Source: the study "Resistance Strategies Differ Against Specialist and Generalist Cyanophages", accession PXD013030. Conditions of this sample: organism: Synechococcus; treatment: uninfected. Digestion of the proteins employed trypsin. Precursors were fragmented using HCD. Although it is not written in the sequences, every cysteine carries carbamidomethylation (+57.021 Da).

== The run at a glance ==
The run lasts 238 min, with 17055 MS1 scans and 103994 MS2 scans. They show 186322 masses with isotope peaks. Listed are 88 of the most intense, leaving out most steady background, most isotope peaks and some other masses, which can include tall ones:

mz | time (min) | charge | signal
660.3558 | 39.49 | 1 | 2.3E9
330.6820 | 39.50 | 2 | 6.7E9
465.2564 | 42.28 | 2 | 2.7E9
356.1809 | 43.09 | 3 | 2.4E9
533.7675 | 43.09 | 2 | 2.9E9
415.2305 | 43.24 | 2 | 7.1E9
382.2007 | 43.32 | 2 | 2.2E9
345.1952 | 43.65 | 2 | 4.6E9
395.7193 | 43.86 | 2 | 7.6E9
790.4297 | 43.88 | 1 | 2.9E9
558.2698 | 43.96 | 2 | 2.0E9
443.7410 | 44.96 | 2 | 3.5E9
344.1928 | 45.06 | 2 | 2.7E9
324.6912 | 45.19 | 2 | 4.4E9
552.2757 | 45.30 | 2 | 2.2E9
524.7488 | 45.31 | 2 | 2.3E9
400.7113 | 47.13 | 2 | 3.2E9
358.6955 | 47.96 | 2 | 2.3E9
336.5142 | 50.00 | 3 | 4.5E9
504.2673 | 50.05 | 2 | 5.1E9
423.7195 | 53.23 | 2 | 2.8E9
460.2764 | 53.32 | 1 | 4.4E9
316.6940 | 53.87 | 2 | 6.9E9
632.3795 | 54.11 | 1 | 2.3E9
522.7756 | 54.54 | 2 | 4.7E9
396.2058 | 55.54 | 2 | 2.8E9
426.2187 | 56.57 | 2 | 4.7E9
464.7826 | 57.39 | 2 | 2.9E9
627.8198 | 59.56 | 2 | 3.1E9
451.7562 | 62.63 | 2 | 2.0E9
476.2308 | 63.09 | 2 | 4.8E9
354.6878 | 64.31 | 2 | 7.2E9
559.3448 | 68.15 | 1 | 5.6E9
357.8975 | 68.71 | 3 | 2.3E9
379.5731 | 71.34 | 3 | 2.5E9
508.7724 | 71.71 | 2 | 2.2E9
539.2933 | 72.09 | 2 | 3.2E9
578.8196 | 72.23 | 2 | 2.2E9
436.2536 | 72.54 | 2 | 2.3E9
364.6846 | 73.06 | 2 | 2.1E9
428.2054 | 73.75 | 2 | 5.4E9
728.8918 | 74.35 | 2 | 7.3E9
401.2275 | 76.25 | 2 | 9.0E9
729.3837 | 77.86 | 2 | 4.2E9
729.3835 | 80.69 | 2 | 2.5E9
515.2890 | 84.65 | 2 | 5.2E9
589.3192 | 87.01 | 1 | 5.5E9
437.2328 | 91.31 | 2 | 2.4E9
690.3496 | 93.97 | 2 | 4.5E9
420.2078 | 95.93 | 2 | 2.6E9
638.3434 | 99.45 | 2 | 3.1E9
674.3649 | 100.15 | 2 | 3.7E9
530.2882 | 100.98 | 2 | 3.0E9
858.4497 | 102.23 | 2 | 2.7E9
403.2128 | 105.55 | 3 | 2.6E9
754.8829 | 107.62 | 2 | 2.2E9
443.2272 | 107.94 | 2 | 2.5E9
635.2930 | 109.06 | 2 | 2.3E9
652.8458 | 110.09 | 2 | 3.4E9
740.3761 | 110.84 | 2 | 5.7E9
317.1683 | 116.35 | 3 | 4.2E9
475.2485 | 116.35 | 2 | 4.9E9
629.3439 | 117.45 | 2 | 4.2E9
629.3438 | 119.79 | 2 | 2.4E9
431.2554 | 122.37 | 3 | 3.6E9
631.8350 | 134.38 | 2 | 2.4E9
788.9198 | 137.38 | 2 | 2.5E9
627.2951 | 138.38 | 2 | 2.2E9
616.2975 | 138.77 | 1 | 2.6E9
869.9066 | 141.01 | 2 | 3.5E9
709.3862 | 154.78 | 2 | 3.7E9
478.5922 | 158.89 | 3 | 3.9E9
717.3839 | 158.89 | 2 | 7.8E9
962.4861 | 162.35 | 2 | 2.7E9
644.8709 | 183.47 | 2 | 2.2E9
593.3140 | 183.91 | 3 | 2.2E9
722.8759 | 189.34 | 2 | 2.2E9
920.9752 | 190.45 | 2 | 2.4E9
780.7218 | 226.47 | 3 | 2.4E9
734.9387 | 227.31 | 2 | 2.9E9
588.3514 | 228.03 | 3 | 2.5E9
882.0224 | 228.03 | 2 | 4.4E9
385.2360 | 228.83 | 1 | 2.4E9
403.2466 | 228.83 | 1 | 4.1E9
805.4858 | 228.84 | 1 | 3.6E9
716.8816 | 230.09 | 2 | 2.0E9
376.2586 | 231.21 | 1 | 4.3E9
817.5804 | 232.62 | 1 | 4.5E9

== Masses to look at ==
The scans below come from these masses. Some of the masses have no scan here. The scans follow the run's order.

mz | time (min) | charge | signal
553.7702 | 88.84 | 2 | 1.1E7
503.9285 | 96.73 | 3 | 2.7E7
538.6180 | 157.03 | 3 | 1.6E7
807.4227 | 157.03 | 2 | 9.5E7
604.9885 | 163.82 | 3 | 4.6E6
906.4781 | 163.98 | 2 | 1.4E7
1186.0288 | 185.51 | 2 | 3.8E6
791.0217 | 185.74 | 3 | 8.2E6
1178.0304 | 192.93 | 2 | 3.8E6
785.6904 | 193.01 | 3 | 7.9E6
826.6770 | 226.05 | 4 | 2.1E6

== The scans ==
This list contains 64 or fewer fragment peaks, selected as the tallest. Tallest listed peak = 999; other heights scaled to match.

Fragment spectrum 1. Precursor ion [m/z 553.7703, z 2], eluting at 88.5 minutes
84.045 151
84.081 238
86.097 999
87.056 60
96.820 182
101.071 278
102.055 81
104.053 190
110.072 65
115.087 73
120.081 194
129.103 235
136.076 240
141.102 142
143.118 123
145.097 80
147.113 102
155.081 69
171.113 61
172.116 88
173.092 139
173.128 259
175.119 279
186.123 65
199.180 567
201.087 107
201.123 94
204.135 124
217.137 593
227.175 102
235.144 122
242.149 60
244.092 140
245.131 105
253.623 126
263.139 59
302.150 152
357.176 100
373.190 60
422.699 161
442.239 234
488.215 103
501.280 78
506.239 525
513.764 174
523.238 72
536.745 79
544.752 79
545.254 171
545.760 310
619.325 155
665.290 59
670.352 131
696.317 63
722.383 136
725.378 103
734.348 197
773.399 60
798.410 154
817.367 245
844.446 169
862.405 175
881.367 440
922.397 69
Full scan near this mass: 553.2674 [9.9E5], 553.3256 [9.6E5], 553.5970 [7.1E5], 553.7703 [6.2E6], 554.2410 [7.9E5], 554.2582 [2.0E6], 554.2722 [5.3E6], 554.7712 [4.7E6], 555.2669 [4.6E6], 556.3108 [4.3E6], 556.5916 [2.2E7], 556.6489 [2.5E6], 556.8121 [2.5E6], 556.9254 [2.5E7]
Peak assignments: 175.119 y(1) +R, 506.239 y(4) +PSM[+15.9949], 253.623 y(4)(2+), 619.325 y(5) +I, 734.348 y(6) +D, 862.405 y(7) +Q, 245.131 b(2) +ML, 373.190 b(3) +Q, 488.215 b(4) +D, 442.239 y(4)-CH4SO, 670.352 y(6)-CH4SO, 798.410 y(7)-CH4SO, 422.699 y(7)-H2O(2+), 217.137 a(2), 545.254 parent-NH3(2+), 357.176 int(LQD), 84.045 imm. Q-NH3, 86.097 imm. L/I, 101.071 imm. Q, 104.053 imm. M
Suggested sequence: MLQDIPSM[+15.9949]R (high)

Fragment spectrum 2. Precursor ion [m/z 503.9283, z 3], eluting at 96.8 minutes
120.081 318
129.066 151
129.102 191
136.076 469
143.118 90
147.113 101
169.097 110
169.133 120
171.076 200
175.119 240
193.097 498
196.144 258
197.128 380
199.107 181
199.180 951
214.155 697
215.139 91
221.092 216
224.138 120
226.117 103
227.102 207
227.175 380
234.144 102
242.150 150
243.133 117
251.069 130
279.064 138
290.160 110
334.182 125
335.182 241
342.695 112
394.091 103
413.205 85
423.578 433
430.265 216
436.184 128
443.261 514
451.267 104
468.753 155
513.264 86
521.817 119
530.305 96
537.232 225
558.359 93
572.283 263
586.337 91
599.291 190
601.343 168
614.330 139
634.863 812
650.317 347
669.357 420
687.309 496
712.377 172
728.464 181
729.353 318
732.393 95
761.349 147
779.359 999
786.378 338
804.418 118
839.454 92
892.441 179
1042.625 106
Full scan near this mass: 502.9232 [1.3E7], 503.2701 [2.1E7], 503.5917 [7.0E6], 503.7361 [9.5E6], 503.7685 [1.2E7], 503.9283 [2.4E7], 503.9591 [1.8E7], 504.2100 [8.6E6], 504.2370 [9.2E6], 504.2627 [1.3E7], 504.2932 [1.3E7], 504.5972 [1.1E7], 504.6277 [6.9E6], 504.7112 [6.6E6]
Peak assignments: 147.113 y(1) +K, 443.261 y(4) +PQA, 669.357 y(6) +PE, 335.182 y(6)(2+), 599.291 b(5), 712.377 b(6) +L, 129.102 y(1)-H2O, 290.160 b(3)-H2O, 143.118 a(2), 136.076 imm. Y
Suggested sequence: GLHYQLEPEPQAK (fairly high)
Probably co-isolated: QIPEGSGIGIKPVSK (3+), giving 234.144 y(2), 242.150 b(2), 430.265 y(4), 558.359 y(5), 728.464 y(7), 1042.625 y(11)

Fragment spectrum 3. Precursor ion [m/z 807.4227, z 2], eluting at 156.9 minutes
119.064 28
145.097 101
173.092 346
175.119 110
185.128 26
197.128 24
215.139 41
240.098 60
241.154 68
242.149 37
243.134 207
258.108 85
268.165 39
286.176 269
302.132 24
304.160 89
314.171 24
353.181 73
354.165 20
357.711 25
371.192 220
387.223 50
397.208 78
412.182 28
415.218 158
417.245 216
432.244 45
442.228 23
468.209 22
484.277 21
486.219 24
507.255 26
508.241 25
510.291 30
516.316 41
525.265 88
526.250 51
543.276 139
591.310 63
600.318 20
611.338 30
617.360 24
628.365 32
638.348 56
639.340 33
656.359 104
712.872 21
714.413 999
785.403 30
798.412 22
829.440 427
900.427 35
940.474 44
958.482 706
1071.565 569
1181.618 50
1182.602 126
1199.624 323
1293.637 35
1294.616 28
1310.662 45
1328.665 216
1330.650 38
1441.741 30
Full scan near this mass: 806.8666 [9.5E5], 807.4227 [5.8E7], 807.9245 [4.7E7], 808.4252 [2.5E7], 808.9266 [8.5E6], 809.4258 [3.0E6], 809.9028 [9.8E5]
Peak assignments: 175.119 y(1) +R, 304.160 y(2) +E, 417.245 y(3) +L, 516.316 y(4) +V, 617.360 y(5) +T, 714.413 y(6) +P, 829.440 y(7) +D, 958.482 y(8) +E, 1071.565 y(9) +L, 1199.624 y(10) +Q, 600.318 y(10)(2+), 1328.665 y(11) +E, 1441.741 y(12) +L, 173.092 b(2) +TA, 286.176 b(3) +L, 415.218 b(4) +E, 543.276 b(5) +Q, 656.359 b(6) +L, 785.403 b(7) +E, 900.427 b(8) +D, 940.474 y(8)-H2O, 1181.618 y(10)-H2O, 1182.602 y(10)-NH3, 591.310 y(10)-H2O(2+), 712.872 y(12)-NH3(2+), 268.165 b(3)-H2O, 397.208 b(4)-H2O, 525.265 b(5)-H2O, 526.250 b(5)-NH3, 638.348 b(6)-H2O, 639.340 b(6)-NH3, 145.097 a(2), 387.223 a(4), 628.365 a(6), 798.412 parent-H2O(2+), 185.128 int(AL), 215.139 int(LE-CO), 240.098 int(EQ-H2O), 242.149 int(QL), 243.134 int(LE), 258.108 int(EQ), 314.171 int(ALE), 353.181 int(LEQ-H2O), 371.192 int(LEQ), 442.228 int(ALEQ), 484.277 int(LEQL), 486.219 int(QLED)
Suggested sequence: TALEQLEDPTVLER (high)

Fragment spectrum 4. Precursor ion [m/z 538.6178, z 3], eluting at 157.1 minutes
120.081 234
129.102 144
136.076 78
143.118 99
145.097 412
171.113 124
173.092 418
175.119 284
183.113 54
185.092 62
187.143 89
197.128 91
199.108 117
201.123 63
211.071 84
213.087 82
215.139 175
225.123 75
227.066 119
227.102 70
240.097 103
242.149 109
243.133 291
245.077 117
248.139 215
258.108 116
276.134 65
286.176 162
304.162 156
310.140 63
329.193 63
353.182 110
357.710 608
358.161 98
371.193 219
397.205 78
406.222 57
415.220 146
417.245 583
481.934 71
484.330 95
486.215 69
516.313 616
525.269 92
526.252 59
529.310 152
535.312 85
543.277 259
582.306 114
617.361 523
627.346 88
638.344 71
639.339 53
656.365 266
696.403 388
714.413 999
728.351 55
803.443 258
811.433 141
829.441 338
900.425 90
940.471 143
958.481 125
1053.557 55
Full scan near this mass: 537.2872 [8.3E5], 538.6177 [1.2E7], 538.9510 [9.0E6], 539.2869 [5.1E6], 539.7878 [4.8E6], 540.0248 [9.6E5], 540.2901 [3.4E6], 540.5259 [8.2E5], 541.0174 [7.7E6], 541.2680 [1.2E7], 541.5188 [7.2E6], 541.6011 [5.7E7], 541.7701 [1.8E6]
The same neutral mass as scan 3, at another charge and at about the same time. Shared peaks include that scan's y(1), y(2), y(3), y(4), y(5), y(6), y(7) and y(8).
Peak assignments: 175.119 y(1) +R, 304.162 y(2) +E, 417.245 y(3) +L, 516.313 y(4) +V, 617.361 y(5) +T, 714.413 y(6) +P, 357.710 y(6)(2+), 829.441 y(7) +D, 958.481 y(8) +E, 173.092 b(2) +TA, 286.176 b(3) +L, 415.220 b(4) +E, 543.277 b(5) +Q, 656.365 b(6) +L, 900.425 b(8) +ED, 696.403 y(6)-H2O, 811.433 y(7)-H2O, 406.222 y(7)-H2O(2+), 940.471 y(8)-H2O, 1053.557 y(9)-H2O, 397.205 b(4)-H2O, 525.269 b(5)-H2O, 526.252 b(5)-NH3, 638.344 b(6)-H2O, 639.339 b(6)-NH3, 145.097 a(2), 171.113 int(PT-CO), 183.113 int(TV-H2O), 185.092 int(DP-CO), 199.108 int(PT), 201.123 int(TV), 213.087 int(DP), 215.139 int(LE-CO), 225.123 int(LE-H2O), 227.066 int(ED-H2O), 240.097 int(EQ-H2O), 242.149 int(QL), 243.133 int(LE), 245.077 int(ED), 258.108 int(EQ), 353.182 int(LEQ-H2O), 358.161 int(LED), 371.193 int(LEQ), 486.215 int(QLED)
Suggested sequence: TALEQLEDPTVLER (high)

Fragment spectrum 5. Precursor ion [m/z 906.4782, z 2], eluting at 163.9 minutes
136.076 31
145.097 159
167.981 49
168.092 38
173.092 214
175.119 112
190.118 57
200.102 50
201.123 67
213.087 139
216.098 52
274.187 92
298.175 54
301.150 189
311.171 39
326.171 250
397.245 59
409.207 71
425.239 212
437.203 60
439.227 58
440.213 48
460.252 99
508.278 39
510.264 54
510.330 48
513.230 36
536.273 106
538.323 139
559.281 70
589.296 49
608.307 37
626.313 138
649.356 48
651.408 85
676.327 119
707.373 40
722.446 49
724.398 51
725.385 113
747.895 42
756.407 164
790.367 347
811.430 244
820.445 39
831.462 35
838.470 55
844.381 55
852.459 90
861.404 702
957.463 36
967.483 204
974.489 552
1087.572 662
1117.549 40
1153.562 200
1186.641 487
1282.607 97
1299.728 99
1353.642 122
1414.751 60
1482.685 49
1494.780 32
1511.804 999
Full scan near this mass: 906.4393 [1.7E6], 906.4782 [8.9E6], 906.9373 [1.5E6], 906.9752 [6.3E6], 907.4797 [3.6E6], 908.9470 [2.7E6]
Peak assignments: 175.119 y(1) +R, 274.187 y(2) +V, 460.252 y(4) +GE, 589.296 y(5) +E, 676.327 y(6) +S, 790.367 y(7) +N, 861.404 y(8) +A, 974.489 y(9) +L, 1087.572 y(10) +L, 1186.641 y(11) +V, 1299.728 y(12) +I, 1414.751 y(13) +D, 1511.804 y(14) +P, 756.407 y(14)(2+), 173.092 b(2) +TA, 301.150 b(3) +Q, 513.230 b(5) +PD, 626.313 b(6) +I, 725.385 b(7) +V, 838.470 b(8) +L, 844.381 y(8)-NH3, 957.463 y(9)-NH3, 1494.780 y(14)-NH3, 747.895 y(14)-NH3(2+), 811.430 y(15)-H2O(2+), 608.307 b(6)-H2O, 707.373 b(7)-H2O, 145.097 a(2), 200.102 int(AQ), 213.087 int(PD), 326.171 int(PDI), 425.239 int(PDIV), 538.323 int(PDIVL), 651.408 int(PDIVLL)
Suggested sequence: TAQPDIVLLANSEGEVR (high)

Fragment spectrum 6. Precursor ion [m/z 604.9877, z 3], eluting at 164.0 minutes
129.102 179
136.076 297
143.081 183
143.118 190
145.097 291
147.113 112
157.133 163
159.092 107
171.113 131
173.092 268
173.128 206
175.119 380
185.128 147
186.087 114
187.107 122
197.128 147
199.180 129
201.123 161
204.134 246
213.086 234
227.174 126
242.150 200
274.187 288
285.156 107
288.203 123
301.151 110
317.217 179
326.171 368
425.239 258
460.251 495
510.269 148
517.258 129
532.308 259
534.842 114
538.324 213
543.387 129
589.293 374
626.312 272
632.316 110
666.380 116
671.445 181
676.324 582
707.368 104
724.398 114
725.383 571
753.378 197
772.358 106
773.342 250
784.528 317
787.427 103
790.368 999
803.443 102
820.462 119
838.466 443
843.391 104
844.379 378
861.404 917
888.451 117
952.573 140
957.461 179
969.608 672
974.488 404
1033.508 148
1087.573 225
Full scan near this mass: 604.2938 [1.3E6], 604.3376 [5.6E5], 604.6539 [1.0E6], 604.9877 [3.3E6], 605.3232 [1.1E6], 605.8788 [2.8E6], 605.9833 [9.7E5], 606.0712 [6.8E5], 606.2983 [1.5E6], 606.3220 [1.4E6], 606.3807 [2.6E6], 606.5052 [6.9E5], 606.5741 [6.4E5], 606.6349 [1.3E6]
Peak assignments: 175.119 y(1) +R, 274.187 y(2) +V, 460.251 y(4) +GE, 589.293 y(5) +E, 676.324 y(6) +S, 790.368 y(7) +N, 861.404 y(8) +A, 974.488 y(9) +L, 1087.573 y(10) +L, 173.092 b(2) +TA, 301.151 b(3) +Q, 626.312 b(6) +PDI, 725.383 b(7) +V, 838.466 b(8) +L, 772.358 y(7)-H2O, 773.342 y(7)-NH3, 843.391 y(8)-H2O, 844.379 y(8)-NH3, 957.461 y(9)-NH3, 707.368 b(7)-H2O, 820.462 b(8)-H2O, 145.097 a(2), 157.133 int(LA-CO), 185.128 int(LA), 186.087 int(AN), 199.180 int(LL-CO), 213.086 int(PD), 227.174 int(LL), 326.171 int(PDI), 425.239 int(PDIV), 538.324 int(PDIVL)
Suggested sequence: TAQPDIVLLANSEGEVR as its M+1 isotope (high)

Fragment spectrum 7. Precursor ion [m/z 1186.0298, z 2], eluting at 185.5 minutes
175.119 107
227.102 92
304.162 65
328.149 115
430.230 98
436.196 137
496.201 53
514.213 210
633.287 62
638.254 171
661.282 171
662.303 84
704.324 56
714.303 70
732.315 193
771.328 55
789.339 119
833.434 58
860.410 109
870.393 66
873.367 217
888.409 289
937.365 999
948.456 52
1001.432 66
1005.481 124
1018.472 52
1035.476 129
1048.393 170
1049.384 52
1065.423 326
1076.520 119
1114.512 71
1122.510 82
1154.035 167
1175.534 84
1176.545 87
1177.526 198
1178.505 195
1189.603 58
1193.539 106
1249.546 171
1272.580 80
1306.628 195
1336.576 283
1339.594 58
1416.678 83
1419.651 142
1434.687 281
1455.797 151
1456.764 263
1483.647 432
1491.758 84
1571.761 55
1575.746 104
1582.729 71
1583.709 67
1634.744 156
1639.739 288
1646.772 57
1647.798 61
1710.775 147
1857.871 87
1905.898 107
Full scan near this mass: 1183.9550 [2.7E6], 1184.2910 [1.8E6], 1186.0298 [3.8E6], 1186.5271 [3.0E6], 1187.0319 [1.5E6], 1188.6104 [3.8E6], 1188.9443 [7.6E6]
Peak assignments: 175.119 y(1) +R, 436.196 y(4) +M[+15.9949]GG, 638.254 y(6) +SD, 937.365 y(9) +PSD, 1065.423 y(10) +Q, 1178.505 y(11) +I, 1249.546 y(12) +A, 1336.576 y(13) +S, 1483.647 y(14) +F, 1639.739 y(16) +GV, 1710.775 y(17) +A, 227.102 b(2) +PE, 328.149 b(3) +T, 514.213 b(5) +GE, 661.282 b(6) +F, 732.315 b(7) +A, 789.339 b(8) +G, 888.409 b(9) +V, 1035.476 b(10) +F, 1122.510 b(11) +S, 1193.539 b(12) +A, 1306.628 b(13) +I, 1434.687 b(14) +Q, 873.367 y(9)-CH4SO, 1001.432 y(10)-CH4SO, 1048.393 y(10)-NH3, 1114.512 y(11)-CH4SO, 1272.580 y(13)-CH4SO, 1419.651 y(14)-CH4SO, 1575.746 y(16)-CH4SO, 1646.772 y(17)-CH4SO, 496.201 b(5)-H2O, 714.303 b(7)-H2O, 771.328 b(8)-H2O, 870.393 b(9)-H2O, 1175.534 b(12)-H2O, 1416.678 b(14)-H2O, 633.287 a(6), 704.324 a(7), 860.410 a(9), 1154.035 parent-CH4SO(2+), 1176.545 b(12)-H2O isotope
Suggested sequence: PETGEFAGVFSAIQPSDSDM[+15.9949]GGR (high)

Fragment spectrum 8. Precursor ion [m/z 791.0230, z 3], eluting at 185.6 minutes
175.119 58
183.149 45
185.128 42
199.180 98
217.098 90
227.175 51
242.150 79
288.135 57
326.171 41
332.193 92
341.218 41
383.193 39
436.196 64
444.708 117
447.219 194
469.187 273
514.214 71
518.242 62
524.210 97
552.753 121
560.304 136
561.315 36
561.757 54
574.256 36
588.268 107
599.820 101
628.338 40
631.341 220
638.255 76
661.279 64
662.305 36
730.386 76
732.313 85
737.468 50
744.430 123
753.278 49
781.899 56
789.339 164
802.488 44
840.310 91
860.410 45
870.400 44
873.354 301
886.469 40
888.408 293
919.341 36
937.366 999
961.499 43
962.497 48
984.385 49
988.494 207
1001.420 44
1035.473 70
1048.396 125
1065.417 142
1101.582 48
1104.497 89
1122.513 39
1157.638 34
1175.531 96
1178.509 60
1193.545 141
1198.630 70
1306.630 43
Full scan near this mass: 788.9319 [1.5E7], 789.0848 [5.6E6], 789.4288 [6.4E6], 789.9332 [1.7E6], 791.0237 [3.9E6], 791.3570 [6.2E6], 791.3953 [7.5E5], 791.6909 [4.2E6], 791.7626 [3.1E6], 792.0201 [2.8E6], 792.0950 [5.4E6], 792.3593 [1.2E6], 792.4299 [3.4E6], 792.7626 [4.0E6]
The same neutral mass as scan 7, in a different charge state and at about the same time. The peaks in common include that scan's b(12), b(13), y(1), y(4), y(6), y(9), y(10) and y(11).
Peak assignments: 175.119 y(1) +R, 436.196 y(4) +M[+15.9949]GG, 638.255 y(6) +SD, 753.278 y(7) +D, 840.310 y(8) +S, 937.366 y(9) +P, 469.187 y(9)(2+), 1065.417 y(10) +Q, 1178.509 y(11) +I, 514.214 b(5), 661.279 b(6) +F, 732.313 b(7) +A, 789.339 b(8) +G, 888.408 b(9) +V, 1035.473 b(10) +F, 1122.513 b(11) +S, 1193.545 b(12) +A, 1306.630 b(13) +I, 574.256 y(6)-CH4SO, 1001.420 y(10)-CH4SO, 1048.396 y(10)-NH3, 524.210 y(10)-H2O(2+), 870.400 b(9)-H2O, 1104.497 b(11)-H2O, 1175.531 b(12)-H2O, 860.410 a(9), 185.128 int(AI), 242.150 int(IQ)
Suggested sequence: PETGEFAGVFSAIQPSDSDM[+15.9949]GGR (high)

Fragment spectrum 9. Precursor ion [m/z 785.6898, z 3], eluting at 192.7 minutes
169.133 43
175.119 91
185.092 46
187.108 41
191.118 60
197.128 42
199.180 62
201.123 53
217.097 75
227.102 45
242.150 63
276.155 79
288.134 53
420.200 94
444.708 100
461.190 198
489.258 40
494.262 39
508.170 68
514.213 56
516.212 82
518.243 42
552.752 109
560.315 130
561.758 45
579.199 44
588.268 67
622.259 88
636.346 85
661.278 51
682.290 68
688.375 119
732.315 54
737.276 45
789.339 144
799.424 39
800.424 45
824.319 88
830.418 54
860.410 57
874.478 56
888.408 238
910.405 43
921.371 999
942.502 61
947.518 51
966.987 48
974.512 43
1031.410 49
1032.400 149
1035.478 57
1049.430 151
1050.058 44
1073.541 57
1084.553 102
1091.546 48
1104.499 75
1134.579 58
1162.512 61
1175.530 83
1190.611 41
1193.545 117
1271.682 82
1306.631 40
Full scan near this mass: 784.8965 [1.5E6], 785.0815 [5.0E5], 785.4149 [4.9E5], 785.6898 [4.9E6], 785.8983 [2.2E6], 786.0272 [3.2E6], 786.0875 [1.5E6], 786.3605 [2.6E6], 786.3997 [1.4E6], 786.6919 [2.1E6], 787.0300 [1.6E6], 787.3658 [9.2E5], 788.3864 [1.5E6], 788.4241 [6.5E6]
Relative to scan 7, this peptide measures about 16.00 Da lighter. The peaks in common include scan 7's b(6), b(7), b(8), b(9), b(10), b(12), b(13) and y(1). Moved by the same mass: scan 7's y(4) to 420.200, y(6) to 622.259, y(9) to 921.371, y(10) to 1049.430, y(11) to 1162.512.
Peak assignments: 175.119 y(1) +R, 420.200 y(4) +MGG, 622.259 y(6) +SD, 824.319 y(8) +SD, 921.371 y(9) +P, 461.190 y(9)(2+), 1049.430 y(10) +Q, 1162.512 y(11) +I, 227.102 b(2) +PE, 514.213 b(5) +TGE, 661.278 b(6) +F, 732.315 b(7) +A, 789.339 b(8) +G, 888.408 b(9) +V, 1035.478 b(10) +F, 1193.545 b(12) +SA, 1306.631 b(13) +I, 1031.410 y(10)-H2O, 1032.400 y(10)-NH3, 516.212 y(10)-H2O(2+), 1104.499 b(11)-H2O, 1175.530 b(12)-H2O, 860.410 a(9), 185.092 int(PS), 242.150 int(IQ)
Suggested sequence: PETGEFAGVFSAIQPSDSDMGGR (high)

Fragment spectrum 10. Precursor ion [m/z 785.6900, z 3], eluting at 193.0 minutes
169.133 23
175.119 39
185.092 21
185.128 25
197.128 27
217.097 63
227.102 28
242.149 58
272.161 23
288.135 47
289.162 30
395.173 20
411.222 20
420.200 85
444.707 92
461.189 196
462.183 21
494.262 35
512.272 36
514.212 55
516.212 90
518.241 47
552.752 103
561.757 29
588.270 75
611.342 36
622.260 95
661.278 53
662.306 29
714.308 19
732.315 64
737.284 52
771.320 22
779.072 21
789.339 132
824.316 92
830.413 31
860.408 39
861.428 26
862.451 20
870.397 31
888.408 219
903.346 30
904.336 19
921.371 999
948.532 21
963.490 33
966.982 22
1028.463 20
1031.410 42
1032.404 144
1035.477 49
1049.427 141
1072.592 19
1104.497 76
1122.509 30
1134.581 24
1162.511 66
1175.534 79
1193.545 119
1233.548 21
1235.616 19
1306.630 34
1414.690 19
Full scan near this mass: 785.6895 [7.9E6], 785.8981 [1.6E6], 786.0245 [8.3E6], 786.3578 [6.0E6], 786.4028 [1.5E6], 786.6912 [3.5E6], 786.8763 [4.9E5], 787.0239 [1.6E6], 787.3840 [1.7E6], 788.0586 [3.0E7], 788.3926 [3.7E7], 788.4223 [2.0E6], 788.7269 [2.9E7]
Same precursor as scan 9 and at about the same time. Shared peaks include that scan's y(1), y(4), y(6), y(8), y(9), y(9)(2+), y(10) and y(11).
Peak assignments: 175.119 y(1) +R, 289.162 y(3) +GG, 420.200 y(4) +M, 622.260 y(6) +SD, 737.284 y(7) +D, 824.316 y(8) +S, 921.371 y(9) +P, 461.189 y(9)(2+), 1049.427 y(10) +Q, 1162.511 y(11) +I, 1233.548 y(12) +A, 227.102 b(2) +PE, 514.212 b(5) +TGE, 661.278 b(6) +F, 732.315 b(7) +A, 789.339 b(8) +G, 888.408 b(9) +V, 1035.477 b(10) +F, 1122.509 b(11) +S, 1193.545 b(12) +A, 1306.630 b(13) +I, 904.336 y(9)-NH3, 1031.410 y(10)-H2O, 1032.404 y(10)-NH3, 516.212 y(10)-H2O(2+), 714.308 b(7)-H2O, 870.397 b(9)-H2O, 1104.497 b(11)-H2O, 1175.534 b(12)-H2O, 860.408 a(9), 185.092 int(PS), 185.128 int(AI), 242.149 int(IQ), 272.161 int(SAI)
Suggested sequence: PETGEFAGVFSAIQPSDSDMGGR (high)

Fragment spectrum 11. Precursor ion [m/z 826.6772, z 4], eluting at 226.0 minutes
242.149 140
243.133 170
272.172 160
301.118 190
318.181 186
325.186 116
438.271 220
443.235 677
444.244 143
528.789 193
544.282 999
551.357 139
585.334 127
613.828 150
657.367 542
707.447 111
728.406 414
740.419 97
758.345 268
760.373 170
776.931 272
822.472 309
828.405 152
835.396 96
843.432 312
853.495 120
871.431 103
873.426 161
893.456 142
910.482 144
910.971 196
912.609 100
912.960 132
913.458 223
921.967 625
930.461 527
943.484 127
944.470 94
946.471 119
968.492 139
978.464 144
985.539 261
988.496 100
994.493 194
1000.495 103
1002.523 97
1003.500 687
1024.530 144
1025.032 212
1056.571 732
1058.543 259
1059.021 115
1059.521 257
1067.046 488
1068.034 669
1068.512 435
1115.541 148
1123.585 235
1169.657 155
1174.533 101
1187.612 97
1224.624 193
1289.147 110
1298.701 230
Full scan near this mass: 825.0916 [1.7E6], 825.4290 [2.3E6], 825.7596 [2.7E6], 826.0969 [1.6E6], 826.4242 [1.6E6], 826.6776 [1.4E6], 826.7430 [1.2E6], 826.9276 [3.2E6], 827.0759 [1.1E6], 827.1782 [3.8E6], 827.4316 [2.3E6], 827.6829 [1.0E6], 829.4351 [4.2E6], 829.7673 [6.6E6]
Peak assignments: 272.172 y(2) +PR, 443.235 y(4) +GN, 544.282 y(5) +T, 657.367 y(6) +L, 728.406 y(7) +A, 843.432 y(8) +D, 930.461 y(9) +S, 893.456 y(16)(2+), 921.967 y(17)(2+) +G, 1003.500 y(18)(2+) +Y, 438.271 b(5), 551.357 b(6) +I, 707.447 b(8) +GV, 822.472 b(9) +D, 985.539 b(10) +Y, 1056.571 b(11) +A, 1169.657 b(12) +L, 1298.701 b(13) +E, 1002.523 b(19)(2+), 1067.046 b(20)(2+) +E, 1123.585 b(21)(2+) +I, 1187.612 b(22)(2+) +Q, 912.960 y(17)-H2O(2+), 913.458 y(17)-NH3(2+), 994.493 y(18)-H2O(2+), 1059.021 y(19)-H2O(2+), 242.149 int(IQ), 243.133 int(LE), 325.186 int(PGAV), 1059.521 y(19)-H2O(2+) isotope
Suggested sequence: LPGAVIGVDYALEYGTDRLEIQSDALTGNPR (fairly high); PLGAVIGVDYALEYGTDRLEIQSDALTGNPR (very low)

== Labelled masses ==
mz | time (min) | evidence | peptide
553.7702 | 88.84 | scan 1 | MLQDIPSM[+15.9949]R
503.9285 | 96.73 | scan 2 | GLHYQLEPEPQAK
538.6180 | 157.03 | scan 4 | TALEQLEDPTVLER
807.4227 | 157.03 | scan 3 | TALEQLEDPTVLER
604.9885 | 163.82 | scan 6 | TAQPDIVLLANSEGEVR as its M+1 isotope
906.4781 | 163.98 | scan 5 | TAQPDIVLLANSEGEVR
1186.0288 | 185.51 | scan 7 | PETGEFAGVFSAIQPSDSDM[+15.9949]GGR
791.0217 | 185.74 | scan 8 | PETGEFAGVFSAIQPSDSDM[+15.9949]GGR
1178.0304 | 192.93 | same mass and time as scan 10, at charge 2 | PETGEFAGVFSAIQPSDSDMGGR
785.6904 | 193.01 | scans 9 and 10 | PETGEFAGVFSAIQPSDSDMGGR
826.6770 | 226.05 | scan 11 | LPGAVIGVDYALEYGTDRLEIQSDALTGNPR